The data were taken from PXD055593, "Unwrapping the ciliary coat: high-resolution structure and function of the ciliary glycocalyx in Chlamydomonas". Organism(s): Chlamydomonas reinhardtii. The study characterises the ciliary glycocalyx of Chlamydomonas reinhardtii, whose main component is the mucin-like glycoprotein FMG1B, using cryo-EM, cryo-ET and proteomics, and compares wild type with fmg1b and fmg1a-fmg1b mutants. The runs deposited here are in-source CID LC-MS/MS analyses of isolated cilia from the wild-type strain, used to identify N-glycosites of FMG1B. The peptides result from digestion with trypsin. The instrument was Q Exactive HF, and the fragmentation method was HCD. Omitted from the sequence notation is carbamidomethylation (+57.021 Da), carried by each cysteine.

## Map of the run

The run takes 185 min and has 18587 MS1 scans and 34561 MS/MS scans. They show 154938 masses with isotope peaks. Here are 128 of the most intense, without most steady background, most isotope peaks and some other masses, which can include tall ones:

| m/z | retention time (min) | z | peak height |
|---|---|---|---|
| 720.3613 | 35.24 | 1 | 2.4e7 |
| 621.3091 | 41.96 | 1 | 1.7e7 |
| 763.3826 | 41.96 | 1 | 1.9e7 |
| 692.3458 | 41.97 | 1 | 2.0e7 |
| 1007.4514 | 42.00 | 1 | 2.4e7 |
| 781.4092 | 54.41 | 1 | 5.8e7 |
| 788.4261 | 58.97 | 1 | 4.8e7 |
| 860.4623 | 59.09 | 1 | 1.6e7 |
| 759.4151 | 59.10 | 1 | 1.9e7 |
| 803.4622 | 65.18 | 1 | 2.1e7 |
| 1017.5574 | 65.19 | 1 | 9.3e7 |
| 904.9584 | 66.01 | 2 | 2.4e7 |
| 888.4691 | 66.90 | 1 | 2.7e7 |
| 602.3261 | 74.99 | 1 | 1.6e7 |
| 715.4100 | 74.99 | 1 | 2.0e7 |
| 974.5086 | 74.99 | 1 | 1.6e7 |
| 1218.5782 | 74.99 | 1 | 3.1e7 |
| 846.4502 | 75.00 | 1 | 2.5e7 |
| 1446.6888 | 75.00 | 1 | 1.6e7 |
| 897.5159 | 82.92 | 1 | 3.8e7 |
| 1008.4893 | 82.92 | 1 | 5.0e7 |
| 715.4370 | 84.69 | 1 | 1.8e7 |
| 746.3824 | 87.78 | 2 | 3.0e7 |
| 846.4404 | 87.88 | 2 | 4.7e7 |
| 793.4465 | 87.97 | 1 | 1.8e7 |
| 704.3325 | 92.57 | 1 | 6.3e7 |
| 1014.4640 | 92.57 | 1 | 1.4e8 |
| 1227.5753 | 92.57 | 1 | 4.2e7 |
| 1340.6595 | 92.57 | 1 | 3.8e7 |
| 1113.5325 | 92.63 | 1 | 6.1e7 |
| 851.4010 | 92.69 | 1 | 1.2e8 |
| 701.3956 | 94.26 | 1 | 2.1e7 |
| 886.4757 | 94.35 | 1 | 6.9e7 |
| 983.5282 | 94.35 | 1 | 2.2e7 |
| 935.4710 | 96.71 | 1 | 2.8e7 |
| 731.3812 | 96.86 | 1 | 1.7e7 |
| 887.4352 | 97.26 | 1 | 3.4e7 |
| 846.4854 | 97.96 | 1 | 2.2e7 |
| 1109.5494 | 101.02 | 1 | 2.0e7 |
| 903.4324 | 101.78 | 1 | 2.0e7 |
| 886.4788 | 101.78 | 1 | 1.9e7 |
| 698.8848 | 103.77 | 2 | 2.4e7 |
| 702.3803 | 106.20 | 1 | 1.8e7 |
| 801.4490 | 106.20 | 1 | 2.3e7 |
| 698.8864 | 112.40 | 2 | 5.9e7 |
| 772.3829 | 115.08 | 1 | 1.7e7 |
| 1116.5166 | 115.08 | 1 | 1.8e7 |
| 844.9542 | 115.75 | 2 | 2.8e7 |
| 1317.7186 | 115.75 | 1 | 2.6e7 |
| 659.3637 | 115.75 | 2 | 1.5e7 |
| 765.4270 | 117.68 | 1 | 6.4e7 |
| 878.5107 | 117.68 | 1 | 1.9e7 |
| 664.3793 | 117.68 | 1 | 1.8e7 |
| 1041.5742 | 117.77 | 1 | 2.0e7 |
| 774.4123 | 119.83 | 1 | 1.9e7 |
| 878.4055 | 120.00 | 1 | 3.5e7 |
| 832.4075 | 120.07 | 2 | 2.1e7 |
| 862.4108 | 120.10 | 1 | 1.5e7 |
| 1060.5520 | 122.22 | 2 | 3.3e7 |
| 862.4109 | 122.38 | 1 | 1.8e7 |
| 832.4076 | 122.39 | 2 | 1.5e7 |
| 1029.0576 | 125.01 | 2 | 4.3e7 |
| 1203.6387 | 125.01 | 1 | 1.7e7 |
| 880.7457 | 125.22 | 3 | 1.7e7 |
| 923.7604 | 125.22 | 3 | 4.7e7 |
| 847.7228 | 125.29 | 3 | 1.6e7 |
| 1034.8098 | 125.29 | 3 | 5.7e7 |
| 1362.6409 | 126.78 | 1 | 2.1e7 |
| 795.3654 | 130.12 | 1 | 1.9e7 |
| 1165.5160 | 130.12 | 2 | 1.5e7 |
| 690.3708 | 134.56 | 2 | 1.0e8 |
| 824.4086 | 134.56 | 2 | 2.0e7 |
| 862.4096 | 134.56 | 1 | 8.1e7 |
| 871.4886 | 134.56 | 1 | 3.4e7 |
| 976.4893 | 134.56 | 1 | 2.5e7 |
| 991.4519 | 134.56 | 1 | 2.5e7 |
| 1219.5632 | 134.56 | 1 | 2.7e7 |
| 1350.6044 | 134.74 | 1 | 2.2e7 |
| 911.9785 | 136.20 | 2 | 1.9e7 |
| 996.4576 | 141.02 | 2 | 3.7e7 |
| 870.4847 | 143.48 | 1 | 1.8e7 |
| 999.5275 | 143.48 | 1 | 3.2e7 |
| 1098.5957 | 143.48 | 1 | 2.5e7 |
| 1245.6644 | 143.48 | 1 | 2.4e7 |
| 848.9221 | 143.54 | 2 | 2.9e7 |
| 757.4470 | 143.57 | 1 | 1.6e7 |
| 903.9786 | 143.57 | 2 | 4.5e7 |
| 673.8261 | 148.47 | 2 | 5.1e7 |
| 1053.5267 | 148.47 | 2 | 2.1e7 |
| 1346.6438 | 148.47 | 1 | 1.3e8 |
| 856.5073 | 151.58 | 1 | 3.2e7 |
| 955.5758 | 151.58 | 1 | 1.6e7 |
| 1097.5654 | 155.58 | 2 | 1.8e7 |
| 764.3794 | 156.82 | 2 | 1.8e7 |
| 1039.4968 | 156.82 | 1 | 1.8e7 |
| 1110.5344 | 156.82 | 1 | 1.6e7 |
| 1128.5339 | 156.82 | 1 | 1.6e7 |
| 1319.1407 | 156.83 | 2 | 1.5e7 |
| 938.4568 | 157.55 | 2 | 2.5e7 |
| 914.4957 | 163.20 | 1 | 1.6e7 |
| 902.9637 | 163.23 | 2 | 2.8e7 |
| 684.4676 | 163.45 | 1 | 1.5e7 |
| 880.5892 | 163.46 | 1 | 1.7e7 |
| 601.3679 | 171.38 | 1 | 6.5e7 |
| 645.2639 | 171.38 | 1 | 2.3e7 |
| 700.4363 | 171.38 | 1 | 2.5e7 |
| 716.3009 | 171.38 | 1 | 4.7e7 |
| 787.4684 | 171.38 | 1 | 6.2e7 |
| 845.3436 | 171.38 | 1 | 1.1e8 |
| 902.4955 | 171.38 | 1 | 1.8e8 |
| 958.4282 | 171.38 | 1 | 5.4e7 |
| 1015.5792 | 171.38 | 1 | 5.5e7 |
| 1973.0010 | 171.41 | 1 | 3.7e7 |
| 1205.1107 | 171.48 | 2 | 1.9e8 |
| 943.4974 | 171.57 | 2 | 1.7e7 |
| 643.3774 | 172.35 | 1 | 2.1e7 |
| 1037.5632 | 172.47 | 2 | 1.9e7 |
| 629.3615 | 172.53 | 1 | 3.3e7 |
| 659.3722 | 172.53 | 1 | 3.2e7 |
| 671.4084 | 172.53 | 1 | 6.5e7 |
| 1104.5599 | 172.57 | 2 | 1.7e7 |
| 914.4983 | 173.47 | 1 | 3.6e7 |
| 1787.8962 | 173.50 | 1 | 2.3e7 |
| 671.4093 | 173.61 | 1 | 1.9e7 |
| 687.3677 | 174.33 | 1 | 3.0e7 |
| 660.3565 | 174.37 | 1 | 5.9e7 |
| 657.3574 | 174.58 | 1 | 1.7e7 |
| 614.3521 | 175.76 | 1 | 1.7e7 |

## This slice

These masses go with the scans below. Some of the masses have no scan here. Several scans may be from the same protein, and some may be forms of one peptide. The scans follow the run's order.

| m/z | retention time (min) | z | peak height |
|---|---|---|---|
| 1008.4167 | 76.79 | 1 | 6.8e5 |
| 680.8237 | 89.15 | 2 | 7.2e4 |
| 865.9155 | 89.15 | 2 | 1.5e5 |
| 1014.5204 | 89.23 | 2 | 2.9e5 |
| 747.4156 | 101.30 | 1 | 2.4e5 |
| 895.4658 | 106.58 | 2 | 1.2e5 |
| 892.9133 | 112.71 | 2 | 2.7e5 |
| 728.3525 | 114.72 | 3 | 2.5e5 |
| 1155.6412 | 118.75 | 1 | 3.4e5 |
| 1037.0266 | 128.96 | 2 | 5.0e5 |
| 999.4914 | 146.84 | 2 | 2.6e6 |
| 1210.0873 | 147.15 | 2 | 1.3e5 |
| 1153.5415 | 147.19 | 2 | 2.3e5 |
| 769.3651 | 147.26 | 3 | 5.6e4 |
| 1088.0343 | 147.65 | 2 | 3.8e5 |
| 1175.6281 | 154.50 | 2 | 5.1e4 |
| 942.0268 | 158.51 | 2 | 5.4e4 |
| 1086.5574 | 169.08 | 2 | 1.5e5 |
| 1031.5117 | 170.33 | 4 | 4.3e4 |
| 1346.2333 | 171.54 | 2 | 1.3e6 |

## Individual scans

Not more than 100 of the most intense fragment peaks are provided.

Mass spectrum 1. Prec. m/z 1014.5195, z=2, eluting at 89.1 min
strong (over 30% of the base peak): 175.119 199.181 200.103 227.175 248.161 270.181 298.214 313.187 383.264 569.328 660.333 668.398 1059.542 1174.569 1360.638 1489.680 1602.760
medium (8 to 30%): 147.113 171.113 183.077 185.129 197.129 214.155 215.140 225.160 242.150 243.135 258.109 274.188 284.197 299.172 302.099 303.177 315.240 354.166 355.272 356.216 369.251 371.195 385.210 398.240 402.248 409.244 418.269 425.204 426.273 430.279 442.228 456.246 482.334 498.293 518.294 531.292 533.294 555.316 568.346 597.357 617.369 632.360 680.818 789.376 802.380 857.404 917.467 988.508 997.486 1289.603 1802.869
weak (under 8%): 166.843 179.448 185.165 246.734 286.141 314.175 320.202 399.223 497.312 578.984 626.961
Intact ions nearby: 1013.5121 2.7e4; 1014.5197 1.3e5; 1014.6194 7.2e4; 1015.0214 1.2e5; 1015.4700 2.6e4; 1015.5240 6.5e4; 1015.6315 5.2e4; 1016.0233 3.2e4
Ranking:
  LLAQLEADDAAKEEEVQR [high]
Annotation:
175.119 y1
185.129 int(LA)
199.181 a2
200.103 int(AQ)
214.155 int(QL-28)
215.140 int(LE-28)
227.175 b2
242.150 int(QL)
243.135 int(LE)
258.109 int(DAA)
298.214 b3
302.099 int(ADD)
303.177 y2
313.187 int(LAQ)
371.195 int(QLE)
402.248 y3
409.244 b4-17
426.273 b4
442.228 int(AQLE)
531.292 y4
660.333 y5
668.398 b6
680.818 y12^2
789.376 y6
857.404 y15-17^2
917.467 y7
988.508 y8
1059.542 y9
1174.569 y10
1289.603 y11
1360.638 y12
1489.680 y13
1602.760 y14

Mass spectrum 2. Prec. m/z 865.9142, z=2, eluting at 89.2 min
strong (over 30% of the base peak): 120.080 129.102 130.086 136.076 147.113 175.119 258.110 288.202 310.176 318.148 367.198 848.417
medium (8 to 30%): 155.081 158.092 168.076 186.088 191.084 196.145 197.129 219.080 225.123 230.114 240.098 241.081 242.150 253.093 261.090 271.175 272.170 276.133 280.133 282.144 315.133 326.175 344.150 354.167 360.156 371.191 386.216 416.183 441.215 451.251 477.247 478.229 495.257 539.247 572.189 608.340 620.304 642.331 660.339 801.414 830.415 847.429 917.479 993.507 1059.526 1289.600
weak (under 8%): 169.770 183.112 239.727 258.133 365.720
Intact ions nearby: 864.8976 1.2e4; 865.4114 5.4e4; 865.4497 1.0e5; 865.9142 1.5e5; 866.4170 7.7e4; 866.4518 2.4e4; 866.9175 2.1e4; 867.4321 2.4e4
Relative to scan 1, the neutral mass is about 297.21 Da lighter. The peaks in common include that scan's y1, y5, y7, y9 and y11. Moved by the same mass: scan 1's b6 to 371.191 (b3 here).
Ranking:
  QLEADDAAKEEEVQR [high]
Annotation:
158.092 y1-17
175.119 y1
225.123 b2-17
242.150 b2
258.110 int(DAA)
271.175 int(AAK)
354.167 b3-17
371.191 b3
539.247 b5-18
642.331 y5-18
660.339 y5
917.479 y7
1059.526 y9
1289.600 y11

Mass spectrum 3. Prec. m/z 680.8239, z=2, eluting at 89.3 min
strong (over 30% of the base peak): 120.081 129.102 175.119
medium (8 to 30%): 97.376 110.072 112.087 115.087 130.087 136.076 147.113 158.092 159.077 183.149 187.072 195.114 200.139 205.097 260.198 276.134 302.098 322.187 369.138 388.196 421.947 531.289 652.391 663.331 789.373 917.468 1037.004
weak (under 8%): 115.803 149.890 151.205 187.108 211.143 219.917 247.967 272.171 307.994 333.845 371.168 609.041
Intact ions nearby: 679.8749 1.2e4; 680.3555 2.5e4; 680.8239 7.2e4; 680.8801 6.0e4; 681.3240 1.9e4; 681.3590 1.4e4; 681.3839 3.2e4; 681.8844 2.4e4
Compared with scan 1, the neutral mass is about 667.39 Da lighter. Recurring here: that scan's y1, y4, y6 and y7.
Ranking:
  ADDAAKEEEVQR [high]
Annotation:
112.087 imm R-17
158.092 y1-17
159.077 a2
175.119 y1
187.072 b2
302.098 b3
531.289 y4
789.373 y6
917.468 y7

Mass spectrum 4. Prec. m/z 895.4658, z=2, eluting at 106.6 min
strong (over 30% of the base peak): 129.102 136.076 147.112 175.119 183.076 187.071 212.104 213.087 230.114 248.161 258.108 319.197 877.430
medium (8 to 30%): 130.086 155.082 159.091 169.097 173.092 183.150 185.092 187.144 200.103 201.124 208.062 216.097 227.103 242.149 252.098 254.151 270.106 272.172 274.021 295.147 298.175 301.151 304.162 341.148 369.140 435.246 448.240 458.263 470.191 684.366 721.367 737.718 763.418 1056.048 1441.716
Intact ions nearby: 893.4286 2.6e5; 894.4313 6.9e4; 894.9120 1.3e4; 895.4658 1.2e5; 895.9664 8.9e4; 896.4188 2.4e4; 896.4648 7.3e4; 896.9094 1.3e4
Ranking: not identified

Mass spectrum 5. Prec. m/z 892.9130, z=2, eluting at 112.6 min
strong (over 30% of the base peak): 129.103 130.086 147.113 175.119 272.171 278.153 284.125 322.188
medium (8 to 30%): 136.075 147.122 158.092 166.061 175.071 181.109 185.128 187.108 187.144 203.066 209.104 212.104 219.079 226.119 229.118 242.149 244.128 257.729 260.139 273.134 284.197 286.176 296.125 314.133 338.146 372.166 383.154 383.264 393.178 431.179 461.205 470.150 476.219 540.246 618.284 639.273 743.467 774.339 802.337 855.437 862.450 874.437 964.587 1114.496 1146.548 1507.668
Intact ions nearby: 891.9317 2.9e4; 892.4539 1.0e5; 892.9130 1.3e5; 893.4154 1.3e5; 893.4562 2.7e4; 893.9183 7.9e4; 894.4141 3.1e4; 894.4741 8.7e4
Ranking:
  DSVEAHYQTTIFDMK [high]
Annotation:
129.103 y1-18
130.086 y1-17
136.075 imm Y
147.113 y1
175.071 a2
203.066 b2
278.153 y2
284.125 b3-18
338.146 int(EAH)
372.166 int(AHY)
393.178 y3
431.179 b4
540.246 y4
639.273 b6
774.339 a7
802.337 b7
1146.548 y9
1507.668 b13

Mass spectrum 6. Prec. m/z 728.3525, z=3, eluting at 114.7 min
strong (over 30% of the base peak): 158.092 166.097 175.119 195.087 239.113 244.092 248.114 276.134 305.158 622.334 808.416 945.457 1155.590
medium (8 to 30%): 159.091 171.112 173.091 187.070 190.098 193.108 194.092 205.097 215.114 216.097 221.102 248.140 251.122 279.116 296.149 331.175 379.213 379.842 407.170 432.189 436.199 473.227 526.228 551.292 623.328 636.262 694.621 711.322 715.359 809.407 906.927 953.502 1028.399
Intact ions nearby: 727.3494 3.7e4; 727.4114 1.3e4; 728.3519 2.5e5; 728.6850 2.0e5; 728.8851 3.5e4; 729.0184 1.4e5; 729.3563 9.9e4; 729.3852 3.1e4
Ranking:
  HTATDQSGETPLHWAATFGR [fairly high]
Annotation:
158.092 y1-17
159.091 imm W
173.091 int(TA)
175.119 y1
187.070 int(GE)
205.097 int(FG)
215.114 y2-17
216.097 int(QS)
221.102 b2-18
239.113 b2
244.092 int(DQ)
379.213 y3
526.228 b5
551.292 y5
622.334 y6
636.262 b6-18
808.416 y7
945.457 y8
1155.590 y10

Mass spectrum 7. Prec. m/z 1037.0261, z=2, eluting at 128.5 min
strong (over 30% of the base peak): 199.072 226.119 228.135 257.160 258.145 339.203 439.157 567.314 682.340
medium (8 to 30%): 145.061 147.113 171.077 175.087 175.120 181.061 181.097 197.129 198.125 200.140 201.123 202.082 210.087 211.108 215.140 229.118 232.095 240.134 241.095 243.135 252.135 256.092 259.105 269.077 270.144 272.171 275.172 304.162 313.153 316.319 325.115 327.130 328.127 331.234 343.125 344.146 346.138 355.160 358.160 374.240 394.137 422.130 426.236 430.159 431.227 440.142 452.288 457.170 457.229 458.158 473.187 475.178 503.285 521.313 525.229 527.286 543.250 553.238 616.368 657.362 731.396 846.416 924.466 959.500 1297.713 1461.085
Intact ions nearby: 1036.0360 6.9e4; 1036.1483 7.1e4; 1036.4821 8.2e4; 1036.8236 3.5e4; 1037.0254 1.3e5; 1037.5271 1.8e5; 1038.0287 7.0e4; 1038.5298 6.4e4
Ranking:
  ESGSNITSPQLLDDIEVQK [high]
Annotation:
147.113 y1
199.072 b2-18
232.095 int(SGS)
241.095 int(GSN-18)
256.092 b3-18
257.160 y2-18
258.145 y2-17
259.105 int(GSN)
275.172 y2
313.153 int(SPQ)
339.203 int(PQL)
343.125 b4-18
344.146 int(LDD)
346.138 int(SGSN)
358.160 int(DIE)
374.240 y3
426.236 int(SPQL)
452.288 int(PQLL)
457.170 b5-18
457.229 int(LLDD)
458.158 b5-17
473.187 int(DDIE)
475.178 b5
503.285 y4
567.314 int(PQLLD)
616.368 y5
682.340 int(PQLLDD)
731.396 y6
846.416 y7
959.500 y8
1297.713 y11

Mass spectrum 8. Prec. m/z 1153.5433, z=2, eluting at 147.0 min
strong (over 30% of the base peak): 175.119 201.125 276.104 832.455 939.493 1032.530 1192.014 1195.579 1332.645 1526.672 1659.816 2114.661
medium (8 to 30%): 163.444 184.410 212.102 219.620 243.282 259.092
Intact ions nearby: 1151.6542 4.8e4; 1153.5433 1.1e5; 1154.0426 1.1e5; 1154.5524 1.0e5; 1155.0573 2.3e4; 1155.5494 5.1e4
Ranking:
  MGSIEEAQQHYAELSESIQR [fairly high]
Annotation:
175.119 y1
201.125 int(SI)
259.092 int(EE)
276.104 b3
832.455 y7
1032.530 y9
1195.579 y10
1332.645 y11
1659.816 y14

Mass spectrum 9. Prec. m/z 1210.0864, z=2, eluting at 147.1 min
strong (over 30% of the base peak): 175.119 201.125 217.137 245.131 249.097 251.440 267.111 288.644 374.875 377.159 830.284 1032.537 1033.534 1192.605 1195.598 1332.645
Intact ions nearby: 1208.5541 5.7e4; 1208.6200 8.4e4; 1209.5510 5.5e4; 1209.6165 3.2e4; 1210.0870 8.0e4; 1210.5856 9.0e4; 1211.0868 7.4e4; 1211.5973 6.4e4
Against scan 8, the neutral mass is about 113.09 Da heavier. Shared peaks include scan 8's y1, y9, y10 and y11.
Ranking:
  LMGSIEEAQQHYAELSESIQR [fairly high]
Annotation:
175.119 y1
201.125 int(SI)
217.137 a2
245.131 b2
1032.537 y9
1033.534 y9+i
1195.598 y10
1332.645 y11

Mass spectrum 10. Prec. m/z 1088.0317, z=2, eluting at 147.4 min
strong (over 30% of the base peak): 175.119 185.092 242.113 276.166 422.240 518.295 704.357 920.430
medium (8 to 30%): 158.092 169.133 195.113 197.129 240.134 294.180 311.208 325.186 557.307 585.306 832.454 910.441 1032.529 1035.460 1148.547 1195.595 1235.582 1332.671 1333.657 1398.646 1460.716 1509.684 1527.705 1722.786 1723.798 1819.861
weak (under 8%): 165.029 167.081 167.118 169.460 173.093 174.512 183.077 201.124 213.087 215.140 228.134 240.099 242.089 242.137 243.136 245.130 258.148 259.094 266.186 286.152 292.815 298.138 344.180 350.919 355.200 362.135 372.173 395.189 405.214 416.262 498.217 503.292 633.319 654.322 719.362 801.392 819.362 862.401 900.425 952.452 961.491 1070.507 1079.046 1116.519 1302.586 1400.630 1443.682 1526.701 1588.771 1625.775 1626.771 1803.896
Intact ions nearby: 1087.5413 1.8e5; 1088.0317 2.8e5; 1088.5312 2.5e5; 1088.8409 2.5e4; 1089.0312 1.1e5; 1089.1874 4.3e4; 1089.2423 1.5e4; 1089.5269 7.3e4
Relative to scan 8, this peptide measures about 131.02 Da lighter. The peaks in common include that scan's y1, y7, y9, y10 and y11.
Ranking:
  GSIEEAQQHYAELSESIQR [high]
Annotation:
158.092 y1-17
175.119 y1
240.134 b3-18
258.148 b3
286.152 y2-17
416.262 y3
498.217 b5-18
503.292 y4
719.362 y6
832.454 y7
961.491 y8
1032.529 y9
1195.595 y10
1332.671 y11
1443.682 y12-17
1460.716 y12
1588.771 y13

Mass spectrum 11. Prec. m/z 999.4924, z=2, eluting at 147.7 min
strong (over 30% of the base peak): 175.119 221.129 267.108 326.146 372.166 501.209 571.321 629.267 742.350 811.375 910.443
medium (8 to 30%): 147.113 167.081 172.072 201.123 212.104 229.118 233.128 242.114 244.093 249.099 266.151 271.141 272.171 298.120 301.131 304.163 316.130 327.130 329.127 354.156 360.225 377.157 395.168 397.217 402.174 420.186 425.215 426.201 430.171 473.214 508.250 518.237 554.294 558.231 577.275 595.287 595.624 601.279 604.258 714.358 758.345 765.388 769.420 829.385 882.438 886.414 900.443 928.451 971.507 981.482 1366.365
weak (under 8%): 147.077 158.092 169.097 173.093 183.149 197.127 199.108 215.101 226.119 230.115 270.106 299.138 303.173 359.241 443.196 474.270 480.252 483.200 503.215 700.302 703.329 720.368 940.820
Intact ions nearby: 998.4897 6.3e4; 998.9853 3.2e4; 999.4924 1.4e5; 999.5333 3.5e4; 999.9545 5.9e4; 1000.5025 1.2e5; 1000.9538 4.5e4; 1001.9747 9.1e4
Ranking:
  GSGGGGGGAAAGWERERGRPR [fairly high]
Annotation:
158.092 y1-17
175.119 y1
272.171 y2
298.120 b5-18
316.130 b5
402.174 a7
430.171 b7
558.231 b9
629.267 b10
700.302 b11

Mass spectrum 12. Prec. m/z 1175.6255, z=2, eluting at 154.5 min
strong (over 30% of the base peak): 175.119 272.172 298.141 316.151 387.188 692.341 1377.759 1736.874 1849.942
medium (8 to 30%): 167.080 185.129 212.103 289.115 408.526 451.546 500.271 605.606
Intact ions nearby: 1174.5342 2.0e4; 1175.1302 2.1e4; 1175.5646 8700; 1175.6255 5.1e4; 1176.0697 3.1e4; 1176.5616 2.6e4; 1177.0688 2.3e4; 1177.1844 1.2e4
Ranking:
  DSLAIITEEPFVAYERPALSK picked at isotope +1 [fairly high]
Annotation:
185.129 int(LA)
298.141 b3-18
316.151 b3
387.188 b4
500.271 b5
1377.759 y12
1736.874 y15
1849.942 y16

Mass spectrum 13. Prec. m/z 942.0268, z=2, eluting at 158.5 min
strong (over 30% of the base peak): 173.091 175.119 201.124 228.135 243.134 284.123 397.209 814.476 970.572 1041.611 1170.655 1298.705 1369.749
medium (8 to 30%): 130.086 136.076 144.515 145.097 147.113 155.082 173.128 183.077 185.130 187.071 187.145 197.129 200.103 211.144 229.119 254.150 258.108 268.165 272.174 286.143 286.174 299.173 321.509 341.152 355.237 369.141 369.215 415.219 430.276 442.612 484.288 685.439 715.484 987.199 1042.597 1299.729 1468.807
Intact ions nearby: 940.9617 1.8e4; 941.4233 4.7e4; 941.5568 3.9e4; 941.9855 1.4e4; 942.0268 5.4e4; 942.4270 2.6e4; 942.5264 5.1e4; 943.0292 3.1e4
Ranking:
  TALEVAQEAGVEGVVAALR [high]
Annotation:
145.097 a2
155.082 b2-18
173.091 b2
175.119 y1
185.130 int(AL)
187.071 int(EG)
200.103 int(AQ)
201.124 int(EV-28)
228.135 int(AGV)
229.119 int(EV)
243.134 int(LE)
258.108 int(QE)
268.165 b3-18
286.174 b3
299.173 int(VAQ)
397.209 b4-18
415.219 b4
430.276 y4
685.439 y7
814.476 y8
970.572 y10
1041.611 y11
1170.655 y12
1298.705 y13
1369.749 y14
1468.807 y15

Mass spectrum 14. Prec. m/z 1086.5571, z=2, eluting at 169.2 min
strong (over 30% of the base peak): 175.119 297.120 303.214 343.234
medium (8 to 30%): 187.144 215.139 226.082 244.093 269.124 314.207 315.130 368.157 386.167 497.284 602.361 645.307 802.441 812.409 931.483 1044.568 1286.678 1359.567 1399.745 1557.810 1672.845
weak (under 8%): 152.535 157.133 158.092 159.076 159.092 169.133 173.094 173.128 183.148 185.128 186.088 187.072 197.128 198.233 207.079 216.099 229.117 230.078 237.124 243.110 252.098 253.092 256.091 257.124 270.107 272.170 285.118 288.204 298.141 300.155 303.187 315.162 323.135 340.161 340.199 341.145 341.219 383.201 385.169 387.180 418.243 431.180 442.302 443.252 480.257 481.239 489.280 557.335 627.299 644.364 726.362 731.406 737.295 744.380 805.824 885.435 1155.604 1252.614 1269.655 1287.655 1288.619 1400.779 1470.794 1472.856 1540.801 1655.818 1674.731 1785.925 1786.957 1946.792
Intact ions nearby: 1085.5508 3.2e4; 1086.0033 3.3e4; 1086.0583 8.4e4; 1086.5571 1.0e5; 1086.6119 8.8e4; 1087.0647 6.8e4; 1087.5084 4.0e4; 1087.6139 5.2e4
Ranking:
  ENAALDSALNQLEAELADKR picked at isotope +1 [high]
Annotation:
157.133 int(AL-28)
158.092 y1-17
159.076 int(SA)
175.119 y1
185.128 int(AL)
186.088 int(NA)
187.072 int(AD)
216.099 a2
226.082 b2-18
229.117 int(LD)
243.110 int(NQ)
244.093 b2
257.124 int(NAA)
297.120 b3-18
300.155 int(ALD)
303.214 y2
315.130 b3
368.157 b4-18
386.167 b4
418.243 y3
481.239 b5-18
489.280 y4
602.361 y5
731.406 y6
802.441 y7
885.435 b9
931.483 y8
1044.568 y9
1155.604 y10-17
1269.655 y11-17
1286.678 y11
1399.745 y12
1470.794 y13
1540.801 y14-17
1557.810 y14
1655.818 y15-17
1672.845 y15
1785.925 y16

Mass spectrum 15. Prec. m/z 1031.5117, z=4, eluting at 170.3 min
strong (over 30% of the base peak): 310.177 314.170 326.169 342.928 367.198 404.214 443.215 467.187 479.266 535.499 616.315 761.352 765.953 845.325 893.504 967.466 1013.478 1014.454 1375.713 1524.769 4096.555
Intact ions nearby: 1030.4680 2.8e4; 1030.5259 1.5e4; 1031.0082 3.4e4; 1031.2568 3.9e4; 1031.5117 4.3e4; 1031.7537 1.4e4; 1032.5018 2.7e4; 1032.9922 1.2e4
Ranking:
  ALEEIGAGDQGHMFGYATDETPELM(ox)PLTHVLATQLGYK picked at isotope +3 [very low]
  ALEEIGAGDQGHM(ox)FGYATDETPELMPLTHVLATQLGYK picked at isotope +3 [very low]
Too few site-determining ions to place the modification firmly.
Annotation under the best match:
310.177 y2
314.170 b3
367.198 y3
443.215 b4
893.504 y8

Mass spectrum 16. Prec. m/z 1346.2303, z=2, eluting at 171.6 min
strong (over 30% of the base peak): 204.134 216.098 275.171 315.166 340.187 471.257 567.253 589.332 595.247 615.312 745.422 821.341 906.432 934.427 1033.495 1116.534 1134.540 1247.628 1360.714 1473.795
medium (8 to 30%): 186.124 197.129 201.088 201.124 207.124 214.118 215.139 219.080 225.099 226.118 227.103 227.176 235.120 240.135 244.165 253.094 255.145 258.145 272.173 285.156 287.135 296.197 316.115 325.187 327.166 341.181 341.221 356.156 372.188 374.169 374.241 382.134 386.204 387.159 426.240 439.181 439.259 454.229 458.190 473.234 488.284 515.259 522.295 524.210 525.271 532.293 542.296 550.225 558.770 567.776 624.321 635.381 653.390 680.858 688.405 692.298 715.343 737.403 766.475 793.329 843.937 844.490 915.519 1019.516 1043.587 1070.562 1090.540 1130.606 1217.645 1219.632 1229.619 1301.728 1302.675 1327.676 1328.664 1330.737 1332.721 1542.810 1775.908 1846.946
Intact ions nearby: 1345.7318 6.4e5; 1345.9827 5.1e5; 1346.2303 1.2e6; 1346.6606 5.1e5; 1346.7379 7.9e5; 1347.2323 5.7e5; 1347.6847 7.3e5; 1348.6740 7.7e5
Ranking:
  AAAEDHPEIVTLLLSSGAAVGVTNVAGK picked at isotope +1 [high]
Annotation:
186.124 a3
197.129 int(TL-18)
201.088 int(AE)
201.124 int(VT)
204.134 y2
207.124 int(HP-28)
214.118 b3
215.139 int(TL)
216.098 int(TN)
225.099 int(DH-28)
227.103 int(PE)
227.176 int(LL)
235.120 int(HP)
253.094 int(DH)
258.145 y3-17
275.171 y3
285.156 int(NVA)
287.135 int(SGAA)
315.166 int(VTN)
316.115 int(AED)
340.187 int(PEI)
372.188 int(GVTN)
374.241 y4
382.134 int(EDH)
386.204 int(TNVA)
439.259 int(PEIV)
458.190 b5
471.257 y5-17
488.284 y5
567.253 a6
589.332 y6
595.247 b6
653.390 int(PEIVTL)
688.405 y7
692.298 b7
737.403 b14^2
745.422 y8
821.341 b8
843.937 b17-18^2
844.490 y9
906.432 a9
915.519 y10
934.427 b9
1033.495 b10
1043.587 y12
1116.534 b11-18
1130.606 y13
1134.540 b11
1217.645 y14
1219.632 a12
1229.619 b12-18
1247.628 b12
1330.737 y15
1332.721 a13
1360.714 b13
1473.795 b14
1542.810 b15-18
1775.908 b18
1846.946 b19

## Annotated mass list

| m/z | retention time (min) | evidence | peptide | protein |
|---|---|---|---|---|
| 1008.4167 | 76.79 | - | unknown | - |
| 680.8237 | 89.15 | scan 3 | ADDAAKEEEVQR | CCDC113/CCDC96 coiled-coil domain-containing protein (A0A2K3DWC0) |
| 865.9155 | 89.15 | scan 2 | QLEADDAAKEEEVQR | CCDC113/CCDC96 coiled-coil domain-containing protein (A0A2K3DWC0) |
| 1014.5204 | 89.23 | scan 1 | LLAQLEADDAAKEEEVQR | CCDC113/CCDC96 coiled-coil domain-containing protein (A0A2K3DWC0) |
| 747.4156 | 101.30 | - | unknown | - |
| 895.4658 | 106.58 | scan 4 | unknown | - |
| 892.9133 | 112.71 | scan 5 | DSVEAHYQTTIFDMK | CCDC113/CCDC96 coiled-coil domain-containing protein (A0A2K3DWC0) |
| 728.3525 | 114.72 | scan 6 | HTATDQSGETPLHWAATFGR | Uncharacterized protein (A0A2K3CRC2) |
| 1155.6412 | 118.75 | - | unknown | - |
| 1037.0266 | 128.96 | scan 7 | ESGSNITSPQLLDDIEVQK | CCDC113/CCDC96 coiled-coil domain-containing protein (A0A2K3DWC0) |
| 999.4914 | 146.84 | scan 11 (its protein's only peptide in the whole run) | GSGGGGGGAAAGWERERGRPR | GYF domain-containing protein (A0A2K3CRK8) (rests on one peptide) |
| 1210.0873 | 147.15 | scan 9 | LMGSIEEAQQHYAELSESIQR | CCDC113/CCDC96 coiled-coil domain-containing protein (A0A2K3DWC0) |
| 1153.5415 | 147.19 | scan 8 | MGSIEEAQQHYAELSESIQR | CCDC113/CCDC96 coiled-coil domain-containing protein (A0A2K3DWC0) |
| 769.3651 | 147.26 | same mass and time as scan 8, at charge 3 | MGSIEEAQQHYAELSESIQR | CCDC113/CCDC96 coiled-coil domain-containing protein (A0A2K3DWC0) |
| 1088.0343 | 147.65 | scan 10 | GSIEEAQQHYAELSESIQR | CCDC113/CCDC96 coiled-coil domain-containing protein (A0A2K3DWC0) |
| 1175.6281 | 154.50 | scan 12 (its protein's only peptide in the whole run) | DSLAIITEEPFVAYERPALSK picked at isotope +1 | monodehydroascorbate reductase (NADH) (A0A2K3CPN0) (rests on one peptide) |
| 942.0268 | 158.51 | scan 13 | TALEVAQEAGVEGVVAALR | Uncharacterized protein (A0A2K3CRC2) |
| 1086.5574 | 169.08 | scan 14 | ENAALDSALNQLEAELADKR picked at isotope +1 | CCDC113/CCDC96 coiled-coil domain-containing protein (A0A2K3DWC0) |
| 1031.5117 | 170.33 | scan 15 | ALEEIGAGDQGHMFGYATDETPELM(ox)PLTHVLATQLGYK picked at isotope +3 (only a guess) | METM, if the peptide is right |
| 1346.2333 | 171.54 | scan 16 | AAAEDHPEIVTLLLSSGAAVGVTNVAGK picked at isotope +1 | Uncharacterized protein (A0A2K3CRC2) |

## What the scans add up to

- Scans 1, 2, 3, 5, 7, 8, 9, 10 and 14: 9 peptides of CCDC113/CCDC96 coiled-coil domain-containing protein (CHLRE_03g160050v5, A0A2K3DWC0). These scans cover residues 220-234, 275-292, 374-393, 415-433 and 439-459 of its 490 residues.
- Scans 6, 13 and 16: 3 peptides of Uncharacterized protein (CHLRE_17g735350v5, A0A2K3CRC2). These scans cover residues 275-294 and 322-368 of its 371 residues.